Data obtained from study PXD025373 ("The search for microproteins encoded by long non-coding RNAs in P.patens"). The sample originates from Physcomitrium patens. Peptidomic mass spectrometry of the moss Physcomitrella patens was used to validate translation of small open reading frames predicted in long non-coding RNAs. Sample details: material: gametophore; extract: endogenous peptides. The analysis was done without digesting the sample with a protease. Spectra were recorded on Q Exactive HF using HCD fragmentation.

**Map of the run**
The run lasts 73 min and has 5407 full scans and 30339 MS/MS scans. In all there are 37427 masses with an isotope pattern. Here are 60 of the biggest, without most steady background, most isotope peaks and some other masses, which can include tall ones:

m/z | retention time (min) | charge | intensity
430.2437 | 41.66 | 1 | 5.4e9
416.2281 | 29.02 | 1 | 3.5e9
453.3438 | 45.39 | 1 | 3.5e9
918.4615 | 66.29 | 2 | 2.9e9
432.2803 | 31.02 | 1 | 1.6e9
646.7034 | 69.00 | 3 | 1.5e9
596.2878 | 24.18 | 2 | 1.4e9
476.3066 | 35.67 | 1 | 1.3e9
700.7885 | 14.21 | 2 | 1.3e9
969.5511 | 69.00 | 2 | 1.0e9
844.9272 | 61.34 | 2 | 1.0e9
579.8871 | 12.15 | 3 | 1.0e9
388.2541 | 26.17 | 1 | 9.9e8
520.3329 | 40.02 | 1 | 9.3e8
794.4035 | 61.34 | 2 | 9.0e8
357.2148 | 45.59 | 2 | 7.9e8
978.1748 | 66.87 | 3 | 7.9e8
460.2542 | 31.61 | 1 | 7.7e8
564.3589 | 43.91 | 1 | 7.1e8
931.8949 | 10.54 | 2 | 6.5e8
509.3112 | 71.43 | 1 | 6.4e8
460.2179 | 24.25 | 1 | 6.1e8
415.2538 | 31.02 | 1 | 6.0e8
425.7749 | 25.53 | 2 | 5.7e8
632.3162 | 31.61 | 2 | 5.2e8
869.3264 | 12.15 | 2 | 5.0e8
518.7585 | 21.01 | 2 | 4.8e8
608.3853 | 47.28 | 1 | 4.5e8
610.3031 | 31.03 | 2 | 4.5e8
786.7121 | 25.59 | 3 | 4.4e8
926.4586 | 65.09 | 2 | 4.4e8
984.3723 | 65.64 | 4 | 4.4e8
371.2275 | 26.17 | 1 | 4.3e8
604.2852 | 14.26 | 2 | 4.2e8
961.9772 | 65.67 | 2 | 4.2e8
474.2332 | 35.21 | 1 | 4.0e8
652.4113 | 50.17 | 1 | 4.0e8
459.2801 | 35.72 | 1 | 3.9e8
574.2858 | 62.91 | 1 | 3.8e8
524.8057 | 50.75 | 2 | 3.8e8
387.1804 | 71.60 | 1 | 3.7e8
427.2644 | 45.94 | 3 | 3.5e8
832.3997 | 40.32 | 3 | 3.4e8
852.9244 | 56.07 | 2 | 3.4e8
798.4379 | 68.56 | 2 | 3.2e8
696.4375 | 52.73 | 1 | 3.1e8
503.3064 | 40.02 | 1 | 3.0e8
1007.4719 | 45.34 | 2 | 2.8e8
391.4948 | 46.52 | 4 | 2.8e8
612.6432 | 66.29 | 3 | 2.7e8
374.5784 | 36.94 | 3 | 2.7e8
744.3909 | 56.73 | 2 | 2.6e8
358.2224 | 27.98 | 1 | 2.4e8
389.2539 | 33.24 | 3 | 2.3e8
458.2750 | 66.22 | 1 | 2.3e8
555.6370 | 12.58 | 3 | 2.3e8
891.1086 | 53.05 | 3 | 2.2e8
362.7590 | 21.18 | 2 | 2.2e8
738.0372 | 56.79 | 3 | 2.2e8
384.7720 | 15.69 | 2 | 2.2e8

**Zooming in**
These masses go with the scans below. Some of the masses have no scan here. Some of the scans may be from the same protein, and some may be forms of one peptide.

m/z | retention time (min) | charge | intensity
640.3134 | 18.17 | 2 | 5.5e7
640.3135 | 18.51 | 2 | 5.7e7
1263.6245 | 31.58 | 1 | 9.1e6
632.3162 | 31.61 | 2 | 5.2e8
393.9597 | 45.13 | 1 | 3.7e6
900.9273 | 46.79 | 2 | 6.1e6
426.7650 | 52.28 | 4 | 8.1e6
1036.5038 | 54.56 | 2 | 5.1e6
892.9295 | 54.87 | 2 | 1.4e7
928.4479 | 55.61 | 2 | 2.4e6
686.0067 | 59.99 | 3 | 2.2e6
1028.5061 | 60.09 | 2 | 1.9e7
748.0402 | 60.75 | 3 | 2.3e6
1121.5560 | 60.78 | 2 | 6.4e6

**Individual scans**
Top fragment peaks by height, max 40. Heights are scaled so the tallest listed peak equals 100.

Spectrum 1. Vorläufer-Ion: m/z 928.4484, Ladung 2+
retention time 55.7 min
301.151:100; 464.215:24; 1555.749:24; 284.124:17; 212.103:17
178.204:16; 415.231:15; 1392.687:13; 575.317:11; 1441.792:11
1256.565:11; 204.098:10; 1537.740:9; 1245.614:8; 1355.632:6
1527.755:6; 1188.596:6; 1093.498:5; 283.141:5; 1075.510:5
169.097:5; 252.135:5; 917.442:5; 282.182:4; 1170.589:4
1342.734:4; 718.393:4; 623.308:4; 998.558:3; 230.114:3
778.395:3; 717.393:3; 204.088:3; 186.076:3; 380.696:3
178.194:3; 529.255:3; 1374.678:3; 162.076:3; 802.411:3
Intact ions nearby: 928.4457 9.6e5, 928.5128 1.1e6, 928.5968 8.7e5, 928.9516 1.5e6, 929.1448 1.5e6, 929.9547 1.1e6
Call: VTVKMGADDGTLGFYPNA [90%]
Protein: Plastocyanin (LOC112274486, A9RT82)
Peaks accounted for:
| m/z | ion |
|---|---|
| 204.098 | y2 |
| 212.103 | internal PN |
| 282.182 | b3-H2O |
| 283.141 | y3-H2O |
| 284.124 | y3-NH3 |
| 301.151 | y3 |
| 464.215 | y4 |
| 529.255 | b11-H2O²⁺ |
| 623.308 | b13²⁺ |
| 802.411 | b8 |
| 917.442 | b9 |
| 1075.510 | b11 |
| 1170.589 | b12-H2O |
| 1188.596 | b12 |
| 1245.614 | b13 |
| 1374.678 | b14-H2O |
| 1392.687 | b14 |
| 1527.755 | a15 |
| 1537.740 | b15-H2O |
| 1555.749 | b15 |

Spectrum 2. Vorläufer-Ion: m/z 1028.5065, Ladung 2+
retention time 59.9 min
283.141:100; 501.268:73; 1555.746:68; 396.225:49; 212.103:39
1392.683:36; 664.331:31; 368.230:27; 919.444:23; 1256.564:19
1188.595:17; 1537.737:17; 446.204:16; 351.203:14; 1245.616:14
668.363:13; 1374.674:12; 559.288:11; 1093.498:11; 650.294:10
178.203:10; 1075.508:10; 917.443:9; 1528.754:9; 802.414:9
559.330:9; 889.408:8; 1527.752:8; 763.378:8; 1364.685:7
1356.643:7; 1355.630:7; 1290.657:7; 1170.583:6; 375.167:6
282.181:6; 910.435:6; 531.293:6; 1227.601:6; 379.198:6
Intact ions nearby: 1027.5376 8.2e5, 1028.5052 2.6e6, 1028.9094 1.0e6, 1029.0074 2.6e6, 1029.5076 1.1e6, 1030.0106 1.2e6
Relative to scan 1, the neutral mass is about 200.12 Da heavier. Recurring here: scan 1's b8, b9, b11, b12, b13, b14 and b15. Moved by the same mass: that scan's y3 to 501.268 (y5 here), y4 to 664.331 (y6 here).
Call: VTVKMGADDGTLGFYPNAIS [90%]
Protein: Plastocyanin (LOC112274486, A9RT82)
Peaks accounted for:
| m/z | ion |
|---|---|
| 212.103 | internal PN |
| 282.181 | b3-H2O |
| 283.141 | internal PNA |
| 375.167 | internal YPN |
| 396.225 | internal PNAI |
| 446.204 | internal YPNA |
| 501.268 | y5 |
| 559.330 | b5 |
| 664.331 | y6 |
| 802.414 | b8 |
| 910.435 | b18-H2O²⁺ |
| 917.443 | b9 |
| 919.444 | b18²⁺ |
| 1075.508 | b11 |
| 1170.583 | b12-H2O |
| 1188.595 | b12 |
| 1227.601 | b13-H2O |
| 1245.616 | b13 |
| 1364.685 | a14 |
| 1374.674 | b14-H2O |
| 1392.683 | b14 |
| 1527.752 | a15 |
| 1528.754 | a15+i |
| 1537.737 | b15-H2O |
| 1555.746 | b15 |

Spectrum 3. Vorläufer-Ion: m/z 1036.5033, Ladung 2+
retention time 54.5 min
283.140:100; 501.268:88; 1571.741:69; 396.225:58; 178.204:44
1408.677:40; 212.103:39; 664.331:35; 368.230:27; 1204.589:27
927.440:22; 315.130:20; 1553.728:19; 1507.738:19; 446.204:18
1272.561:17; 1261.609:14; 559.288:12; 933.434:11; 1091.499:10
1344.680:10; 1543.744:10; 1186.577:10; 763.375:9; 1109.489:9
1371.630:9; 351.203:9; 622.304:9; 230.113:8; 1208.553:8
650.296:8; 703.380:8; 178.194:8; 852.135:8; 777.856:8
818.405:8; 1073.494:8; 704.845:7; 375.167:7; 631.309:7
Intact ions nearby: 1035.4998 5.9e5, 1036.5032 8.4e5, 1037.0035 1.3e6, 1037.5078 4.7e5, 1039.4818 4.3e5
Against scan 2, the neutral mass is about 15.99 Da heavier. Shared peaks include that scan's y5 and y6. Shifted by that mass: that scan's b8 to 818.405, b9 to 933.434, b11 to 1091.499, b12 to 1204.589, b13 to 1261.609.
Call: VTVKM[+15.9949]GADDGTLGFYPNAIS [90%]
Protein: Plastocyanin (LOC112274486, A9RT82)
Peaks accounted for:
| m/z | ion |
|---|---|
| 212.103 | internal PN |
| 283.140 | internal PNA |
| 375.167 | internal YPN |
| 396.225 | internal PNAI |
| 446.204 | internal YPNA |
| 501.268 | y5 |
| 622.304 | b13-H2O²⁺ |
| 631.309 | b13²⁺ |
| 664.331 | y6 |
| 703.380 | b7 |
| 704.845 | b14²⁺ |
| 777.856 | b15-NH3²⁺ |
| 818.405 | b8 |
| 927.440 | b18²⁺ |
| 933.434 | b9 |
| 1073.494 | b11-H2O |
| 1091.499 | b11 |
| 1186.577 | b12-H2O |
| 1204.589 | b12 |
| 1261.609 | b13 |
| 1344.680 | b14-CH4SO |
| 1408.677 | b14 |
| 1507.738 | b15-CH4SO |
| 1543.744 | a15 |
| 1553.728 | b15-H2O |
| 1571.741 | b15 |

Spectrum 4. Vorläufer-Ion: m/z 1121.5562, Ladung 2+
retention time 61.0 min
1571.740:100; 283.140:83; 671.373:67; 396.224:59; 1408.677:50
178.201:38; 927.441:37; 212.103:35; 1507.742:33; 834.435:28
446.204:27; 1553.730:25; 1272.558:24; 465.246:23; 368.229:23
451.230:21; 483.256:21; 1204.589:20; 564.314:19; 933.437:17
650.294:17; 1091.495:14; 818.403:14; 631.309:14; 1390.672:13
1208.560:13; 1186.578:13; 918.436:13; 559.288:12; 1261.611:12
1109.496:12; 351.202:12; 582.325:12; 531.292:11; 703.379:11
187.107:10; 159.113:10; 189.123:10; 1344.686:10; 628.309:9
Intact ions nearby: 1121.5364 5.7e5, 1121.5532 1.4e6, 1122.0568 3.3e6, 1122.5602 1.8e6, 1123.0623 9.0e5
Compared with scan 3, this peptide measures about 170.11 Da heavier. Recurring here: scan 3's b9, b11, b12, b13, b13²⁺, b14, b15 and b18²⁺. Moved by the same mass: scan 3's y5 to 671.373 (y7 here), y6 to 834.435 (y8 here).
Call: VTVKM[+15.9949]GADDGTLGFYPNAISVA [90%]
Protein: Plastocyanin (LOC112274486, A9RT82)
Peaks accounted for:
| m/z | ion |
|---|---|
| 159.113 | internal SV-CO |
| 187.107 | internal SV |
| 189.123 | y2 |
| 212.103 | internal PN |
| 283.140 | internal PNA |
| 396.224 | internal PNAI |
| 446.204 | internal YPNA |
| 483.256 | internal PNAIS |
| 582.325 | internal PNAISV |
| 631.309 | b13²⁺ |
| 671.373 | y7 |
| 703.379 | b7 |
| 818.403 | b8 |
| 834.435 | y8 |
| 918.436 | b18-H2O²⁺ |
| 927.441 | b18²⁺ |
| 933.437 | b9 |
| 1091.495 | b11 |
| 1186.578 | b12-H2O |
| 1204.589 | b12 |
| 1261.611 | b13 |
| 1344.686 | b14-CH4SO |
| 1390.672 | b14-H2O |
| 1408.677 | b14 |
| 1507.742 | b15-CH4SO |
| 1553.730 | b15-H2O |
| 1571.740 | b15 |

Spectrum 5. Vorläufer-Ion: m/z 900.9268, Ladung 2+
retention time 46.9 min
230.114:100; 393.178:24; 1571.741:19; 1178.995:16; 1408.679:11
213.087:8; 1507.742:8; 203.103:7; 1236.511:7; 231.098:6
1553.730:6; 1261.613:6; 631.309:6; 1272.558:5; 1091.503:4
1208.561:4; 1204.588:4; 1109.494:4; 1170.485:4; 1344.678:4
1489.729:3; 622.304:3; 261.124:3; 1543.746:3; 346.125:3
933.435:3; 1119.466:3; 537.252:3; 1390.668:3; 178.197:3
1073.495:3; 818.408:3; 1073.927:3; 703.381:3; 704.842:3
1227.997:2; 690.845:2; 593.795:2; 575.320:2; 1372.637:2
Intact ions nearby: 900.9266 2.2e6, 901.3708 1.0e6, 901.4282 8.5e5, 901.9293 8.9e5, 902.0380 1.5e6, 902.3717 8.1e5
Against scan 3, the neutral mass is about 271.15 Da lighter. Recurring here: scan 3's b9, b11, b12, b13, b13²⁺, b14, b14²⁺ and b15. Shifted by that mass: scan 3's y5 to 230.114 (y2 here), y6 to 393.178 (y3 here).
Call: VTVKM[+15.9949]GADDGTLGFYPN [99%]
Protein: Plastocyanin (LOC112274486, A9RT82)
Peaks accounted for:
| m/z | ion |
|---|---|
| 213.087 | y2-NH3 |
| 230.114 | y2 |
| 261.124 | internal YP |
| 393.178 | y3 |
| 537.252 | b11-H2O²⁺ |
| 575.320 | b5 |
| 593.795 | b12-H2O²⁺ |
| 622.304 | b13-H2O²⁺ |
| 631.309 | b13²⁺ |
| 703.381 | b7 |
| 704.842 | b14²⁺ |
| 818.408 | b8 |
| 933.435 | b9 |
| 1073.495 | b11-H2O |
| 1091.503 | b11 |
| 1204.588 | b12 |
| 1261.613 | b13 |
| 1344.678 | b14-CH4SO |
| 1390.668 | b14-H2O |
| 1408.679 | b14 |
| 1507.742 | b15-CH4SO |
| 1543.746 | a15 |
| 1553.730 | b15-H2O |
| 1571.741 | b15 |

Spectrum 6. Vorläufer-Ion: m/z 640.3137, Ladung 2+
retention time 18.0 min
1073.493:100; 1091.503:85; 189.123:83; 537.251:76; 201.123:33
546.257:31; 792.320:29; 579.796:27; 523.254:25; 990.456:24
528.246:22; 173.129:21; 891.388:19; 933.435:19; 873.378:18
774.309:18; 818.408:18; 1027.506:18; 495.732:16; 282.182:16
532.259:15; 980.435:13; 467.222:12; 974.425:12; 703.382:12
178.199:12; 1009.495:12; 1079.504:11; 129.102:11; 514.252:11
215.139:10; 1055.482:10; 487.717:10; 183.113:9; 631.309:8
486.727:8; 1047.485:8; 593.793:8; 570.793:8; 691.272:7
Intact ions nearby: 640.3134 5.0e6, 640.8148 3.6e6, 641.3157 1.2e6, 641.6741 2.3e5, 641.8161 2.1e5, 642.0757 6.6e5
Against scan 5, the neutral mass is about 521.23 Da lighter. Recurring here: that scan's b7, b8, b9 and b11.
Call: VTVKM[+15.9949]GADDGTLG [99%]
Protein: Plastocyanin (LOC112274486, A9RT82)
Peaks accounted for:
| m/z | ion |
|---|---|
| 173.129 | a2 |
| 183.113 | b2-H2O |
| 189.123 | y2 |
| 201.123 | b2 |
| 215.139 | internal TL |
| 282.182 | b3-H2O |
| 467.222 | b9²⁺ |
| 486.727 | b10-H2O²⁺ |
| 495.732 | b10²⁺ |
| 537.251 | b11-H2O²⁺ |
| 546.257 | b11²⁺ |
| 593.793 | b12-H2O²⁺ |
| 631.309 | prec-H2O²⁺ |
| 703.382 | b7 |
| 818.408 | b8 |
| 933.435 | b9 |
| 980.435 | y10 |
| 990.456 | b10 |
| 1027.506 | b11-CH4SO |
| 1073.493 | b11-H2O |
| 1079.504 | y11 |
| 1091.503 | b11 |

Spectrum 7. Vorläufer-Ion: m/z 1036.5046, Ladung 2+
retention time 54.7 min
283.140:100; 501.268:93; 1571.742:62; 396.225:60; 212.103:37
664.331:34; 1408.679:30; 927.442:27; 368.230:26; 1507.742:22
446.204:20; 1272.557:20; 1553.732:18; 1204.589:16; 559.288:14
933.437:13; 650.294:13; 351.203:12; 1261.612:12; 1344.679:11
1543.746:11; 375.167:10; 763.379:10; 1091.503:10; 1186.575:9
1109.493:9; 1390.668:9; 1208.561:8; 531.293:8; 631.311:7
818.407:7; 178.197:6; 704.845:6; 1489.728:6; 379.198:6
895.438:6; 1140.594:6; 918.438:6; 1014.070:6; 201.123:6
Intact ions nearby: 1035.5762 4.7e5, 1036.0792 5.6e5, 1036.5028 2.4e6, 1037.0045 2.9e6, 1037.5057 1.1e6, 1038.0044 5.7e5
The same precursor as scan 3 and at about the same time. Shared peaks include scan 3's b13, b13²⁺, b14, b14²⁺, b15, b18²⁺, y5 and y6.
Call: VTVKM[+15.9949]GADDGTLGFYPNAIS [90%]
Protein: Plastocyanin (LOC112274486, A9RT82)
Peaks accounted for:
| m/z | ion |
|---|---|
| 201.123 | b2 |
| 212.103 | internal PN |
| 283.140 | internal PNA |
| 375.167 | internal YPN |
| 396.225 | internal PNAI |
| 446.204 | internal YPNA |
| 501.268 | y5 |
| 631.311 | b13²⁺ |
| 664.331 | y6 |
| 704.845 | b14²⁺ |
| 818.407 | b8 |
| 918.438 | b18-H2O²⁺ |
| 927.442 | b18²⁺ |
| 933.437 | b9 |
| 1091.503 | b11 |
| 1140.594 | b12-CH4SO |
| 1186.575 | b12-H2O |
| 1204.589 | b12 |
| 1261.612 | b13 |
| 1344.679 | b14-CH4SO |
| 1390.668 | b14-H2O |
| 1408.679 | b14 |
| 1507.742 | b15-CH4SO |
| 1543.746 | a15 |
| 1553.732 | b15-H2O |
| 1571.742 | b15 |

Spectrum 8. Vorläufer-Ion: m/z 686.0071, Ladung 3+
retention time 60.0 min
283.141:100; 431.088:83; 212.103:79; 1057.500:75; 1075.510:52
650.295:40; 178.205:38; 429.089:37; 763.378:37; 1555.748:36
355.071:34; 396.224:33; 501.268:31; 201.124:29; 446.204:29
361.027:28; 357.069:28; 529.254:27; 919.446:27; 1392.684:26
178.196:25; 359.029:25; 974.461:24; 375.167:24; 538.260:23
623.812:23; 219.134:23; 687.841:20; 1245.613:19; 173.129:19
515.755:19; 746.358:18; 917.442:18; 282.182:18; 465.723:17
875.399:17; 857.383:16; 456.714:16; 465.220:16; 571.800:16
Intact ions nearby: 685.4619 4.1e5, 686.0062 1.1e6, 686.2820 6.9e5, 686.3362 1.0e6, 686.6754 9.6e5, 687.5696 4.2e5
Same neutral mass as scan 2, at another charge and at about the same time. Recurring here: that scan's b9, b11, b13, b14, b15, b18²⁺ and y5.
Call: VTVKMGADDGTLGFYPNAIS [90%]
Protein: Plastocyanin (LOC112274486, A9RT82)
Peaks accounted for:
| m/z | ion |
|---|---|
| 173.129 | a2 |
| 201.124 | b2 |
| 219.134 | y2 |
| 282.182 | b3-H2O |
| 283.141 | internal PNA |
| 375.167 | internal YPN |
| 396.224 | internal PNAI |
| 446.204 | internal YPNA |
| 501.268 | y5 |
| 529.254 | b11-H2O²⁺ |
| 538.260 | b11²⁺ |
| 687.841 | b14-H2O²⁺ |
| 917.442 | b9 |
| 919.446 | b18²⁺ |
| 974.461 | b10 |
| 1057.500 | b11-H2O |
| 1075.510 | b11 |
| 1245.613 | b13 |
| 1392.684 | b14 |
| 1555.748 | b15 |

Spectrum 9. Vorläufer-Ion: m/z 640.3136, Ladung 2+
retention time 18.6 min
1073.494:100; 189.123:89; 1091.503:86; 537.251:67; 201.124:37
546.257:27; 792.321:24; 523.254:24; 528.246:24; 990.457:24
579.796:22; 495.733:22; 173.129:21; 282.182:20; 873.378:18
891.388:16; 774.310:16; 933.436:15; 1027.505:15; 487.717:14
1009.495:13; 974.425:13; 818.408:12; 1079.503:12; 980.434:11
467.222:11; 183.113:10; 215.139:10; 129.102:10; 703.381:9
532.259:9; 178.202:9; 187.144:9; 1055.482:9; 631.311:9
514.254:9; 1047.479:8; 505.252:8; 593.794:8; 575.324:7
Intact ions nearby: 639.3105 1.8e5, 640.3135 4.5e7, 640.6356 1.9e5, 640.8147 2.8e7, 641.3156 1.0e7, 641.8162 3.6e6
Same precursor as scan 6. The peaks in common include that scan's b9²⁺, b10, b10²⁺, b11, b11²⁺, y2, y10 and y11.
Call: VTVKM[+15.9949]GADDGTLG [99%]
Protein: Plastocyanin (LOC112274486, A9RT82)
Peaks accounted for:
| m/z | ion |
|---|---|
| 173.129 | a2 |
| 183.113 | b2-H2O |
| 187.144 | internal TL-CO |
| 189.123 | y2 |
| 201.124 | b2 |
| 215.139 | internal TL |
| 282.182 | b3-H2O |
| 467.222 | b9²⁺ |
| 495.733 | b10²⁺ |
| 537.251 | b11-H2O²⁺ |
| 546.257 | b11²⁺ |
| 575.324 | b5 |
| 593.794 | b12-H2O²⁺ |
| 631.311 | prec-H2O²⁺ |
| 703.381 | b7 |
| 818.408 | b8 |
| 933.436 | b9 |
| 980.434 | y10 |
| 990.457 | b10 |
| 1027.505 | b11-CH4SO |
| 1073.494 | b11-H2O |
| 1079.503 | y11 |
| 1091.503 | b11 |

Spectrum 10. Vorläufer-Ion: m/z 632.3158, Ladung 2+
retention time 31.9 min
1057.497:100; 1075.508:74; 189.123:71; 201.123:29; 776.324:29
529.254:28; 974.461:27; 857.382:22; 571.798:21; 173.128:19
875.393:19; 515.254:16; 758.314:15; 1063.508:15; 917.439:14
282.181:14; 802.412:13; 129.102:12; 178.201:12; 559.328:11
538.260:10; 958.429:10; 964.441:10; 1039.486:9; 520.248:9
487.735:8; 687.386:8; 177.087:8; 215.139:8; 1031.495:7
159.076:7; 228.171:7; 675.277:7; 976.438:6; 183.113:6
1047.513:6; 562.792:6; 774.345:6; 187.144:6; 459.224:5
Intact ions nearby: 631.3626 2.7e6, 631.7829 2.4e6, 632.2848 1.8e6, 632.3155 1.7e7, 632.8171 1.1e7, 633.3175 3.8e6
Compared with scan 9, the neutral mass is about 16.00 Da lighter. Recurring here: that scan's b2 and y2. Shifted by that mass, divided by the ion's charge: that scan's b5 to 559.328, b7 to 687.386, b8 to 802.412, b9 to 917.439, b9²⁺ to 459.224.
Call: VTVKMGADDGTLG [99%]
Protein: Plastocyanin (LOC112274486, A9RT82)
Peaks accounted for:
| m/z | ion |
|---|---|
| 159.076 | internal GT |
| 173.128 | a2 |
| 183.113 | b2-H2O |
| 187.144 | internal TL-CO |
| 189.123 | y2 |
| 201.123 | b2 |
| 215.139 | internal TL |
| 228.171 | internal VK |
| 282.181 | b3-H2O |
| 459.224 | b9²⁺ |
| 487.735 | b10²⁺ |
| 529.254 | b11-H2O²⁺ |
| 538.260 | b11²⁺ |
| 559.328 | b5 |
| 687.386 | b7 |
| 802.412 | b8 |
| 917.439 | b9 |
| 964.441 | y10 |
| 974.461 | b10 |
| 1047.513 | a11 |
| 1057.497 | b11-H2O |
| 1063.508 | y11 |
| 1075.508 | b11 |

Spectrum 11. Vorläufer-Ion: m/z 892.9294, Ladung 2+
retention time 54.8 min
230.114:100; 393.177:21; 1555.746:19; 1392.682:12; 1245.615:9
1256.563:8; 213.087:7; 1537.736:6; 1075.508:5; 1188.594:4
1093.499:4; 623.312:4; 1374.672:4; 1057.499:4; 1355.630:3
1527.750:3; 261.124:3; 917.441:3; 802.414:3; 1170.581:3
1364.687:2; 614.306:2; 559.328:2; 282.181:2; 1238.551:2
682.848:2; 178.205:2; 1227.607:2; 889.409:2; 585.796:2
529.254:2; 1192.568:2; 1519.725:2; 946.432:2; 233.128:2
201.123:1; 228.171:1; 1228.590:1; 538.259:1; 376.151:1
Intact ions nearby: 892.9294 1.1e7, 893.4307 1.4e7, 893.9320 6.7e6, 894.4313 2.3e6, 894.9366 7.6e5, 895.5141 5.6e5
Against scan 5, the neutral mass is about 15.99 Da lighter. Recurring here: scan 5's y2 and y3. Shifted by that mass: scan 5's b5 to 559.328, b8 to 802.414, b9 to 917.441, b11 to 1075.508, b12 to 1188.594.
Call: VTVKMGADDGTLGFYPN [99%]
Protein: Plastocyanin (LOC112274486, A9RT82)
Peaks accounted for:
| m/z | ion |
|---|---|
| 201.123 | b2 |
| 213.087 | y2-NH3 |
| 228.171 | internal VK |
| 230.114 | y2 |
| 233.128 | internal YP-CO |
| 261.124 | internal YP |
| 282.181 | b3-H2O |
| 376.151 | y3-NH3 |
| 393.177 | y3 |
| 529.254 | b11-H2O²⁺ |
| 538.259 | b11²⁺ |
| 559.328 | b5 |
| 585.796 | b12-H2O²⁺ |
| 614.306 | b13-H2O²⁺ |
| 623.312 | b13²⁺ |
| 802.414 | b8 |
| 917.441 | b9 |
| 1057.499 | b11-H2O |
| 1075.508 | b11 |
| 1170.581 | b12-H2O |
| 1188.594 | b12 |
| 1227.607 | b13-H2O |
| 1228.590 | b13-NH3 |
| 1245.615 | b13 |
| 1364.687 | a14 |
| 1374.672 | b14-H2O |
| 1392.682 | b14 |
| 1527.750 | a15 |
| 1537.736 | b15-H2O |
| 1555.746 | b15 |

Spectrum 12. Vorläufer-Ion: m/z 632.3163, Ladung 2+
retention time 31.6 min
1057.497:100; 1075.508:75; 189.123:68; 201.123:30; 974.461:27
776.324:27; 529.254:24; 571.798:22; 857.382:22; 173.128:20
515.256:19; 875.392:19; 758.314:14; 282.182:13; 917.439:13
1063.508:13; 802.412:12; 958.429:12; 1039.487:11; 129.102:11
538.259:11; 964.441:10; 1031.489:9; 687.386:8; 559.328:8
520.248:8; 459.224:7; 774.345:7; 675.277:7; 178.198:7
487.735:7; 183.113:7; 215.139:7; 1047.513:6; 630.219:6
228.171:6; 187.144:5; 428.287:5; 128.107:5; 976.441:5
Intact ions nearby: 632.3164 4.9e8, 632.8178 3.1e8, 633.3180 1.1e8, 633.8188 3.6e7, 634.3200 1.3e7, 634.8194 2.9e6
The same precursor as scan 10 and at about the same time. Shared peaks include scan 10's b9²⁺, b10, b10²⁺, b11, b11²⁺, y2, y10 and y11.
Call: VTVKMGADDGTLG [99%]
Protein: Plastocyanin (LOC112274486, A9RT82)
Peaks accounted for:
| m/z | ion |
|---|---|
| 173.128 | a2 |
| 183.113 | b2-H2O |
| 187.144 | internal TL-CO |
| 189.123 | y2 |
| 201.123 | b2 |
| 215.139 | internal TL |
| 228.171 | internal VK |
| 282.182 | b3-H2O |
| 428.287 | b4 |
| 459.224 | b9²⁺ |
| 487.735 | b10²⁺ |
| 529.254 | b11-H2O²⁺ |
| 538.259 | b11²⁺ |
| 559.328 | b5 |
| 687.386 | b7 |
| 802.412 | b8 |
| 917.439 | b9 |
| 964.441 | y10 |
| 974.461 | b10 |
| 1047.513 | a11 |
| 1057.497 | b11-H2O |
| 1063.508 | y11 |
| 1075.508 | b11 |

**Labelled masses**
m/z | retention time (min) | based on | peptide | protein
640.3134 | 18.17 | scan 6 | VTVKM[+15.9949]GADDGTLG | Plastocyanin (A9RT82)
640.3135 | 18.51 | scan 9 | VTVKM[+15.9949]GADDGTLG | Plastocyanin (A9RT82)
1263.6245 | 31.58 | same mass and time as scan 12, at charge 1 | VTVKMGADDGTLG | Plastocyanin (A9RT82)
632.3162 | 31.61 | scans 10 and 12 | VTVKMGADDGTLG | Plastocyanin (A9RT82)
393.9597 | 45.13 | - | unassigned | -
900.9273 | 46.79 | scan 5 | VTVKM[+15.9949]GADDGTLGFYPN | Plastocyanin (A9RT82)
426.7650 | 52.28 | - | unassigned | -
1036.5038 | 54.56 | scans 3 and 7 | VTVKM[+15.9949]GADDGTLGFYPNAIS | Plastocyanin (A9RT82)
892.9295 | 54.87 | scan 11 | VTVKMGADDGTLGFYPN | Plastocyanin (A9RT82)
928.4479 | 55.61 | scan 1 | VTVKMGADDGTLGFYPNA | Plastocyanin (A9RT82)
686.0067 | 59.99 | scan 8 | VTVKMGADDGTLGFYPNAIS | Plastocyanin (A9RT82)
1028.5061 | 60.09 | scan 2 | VTVKMGADDGTLGFYPNAIS | Plastocyanin (A9RT82)
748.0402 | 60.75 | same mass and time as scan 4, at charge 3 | VTVKM[+15.9949]GADDGTLGFYPNAISVA | Plastocyanin (A9RT82)
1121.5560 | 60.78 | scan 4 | VTVKM[+15.9949]GADDGTLGFYPNAISVA | Plastocyanin (A9RT82)

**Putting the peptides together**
- Scans 1, 2, 3, 4, 5, 6, 7, 8, 9, 10, 11 and 12: 5 peptides of Plastocyanin (LOC112274486, A9RT82). These scans cover residues 71-92 of its 167 residues.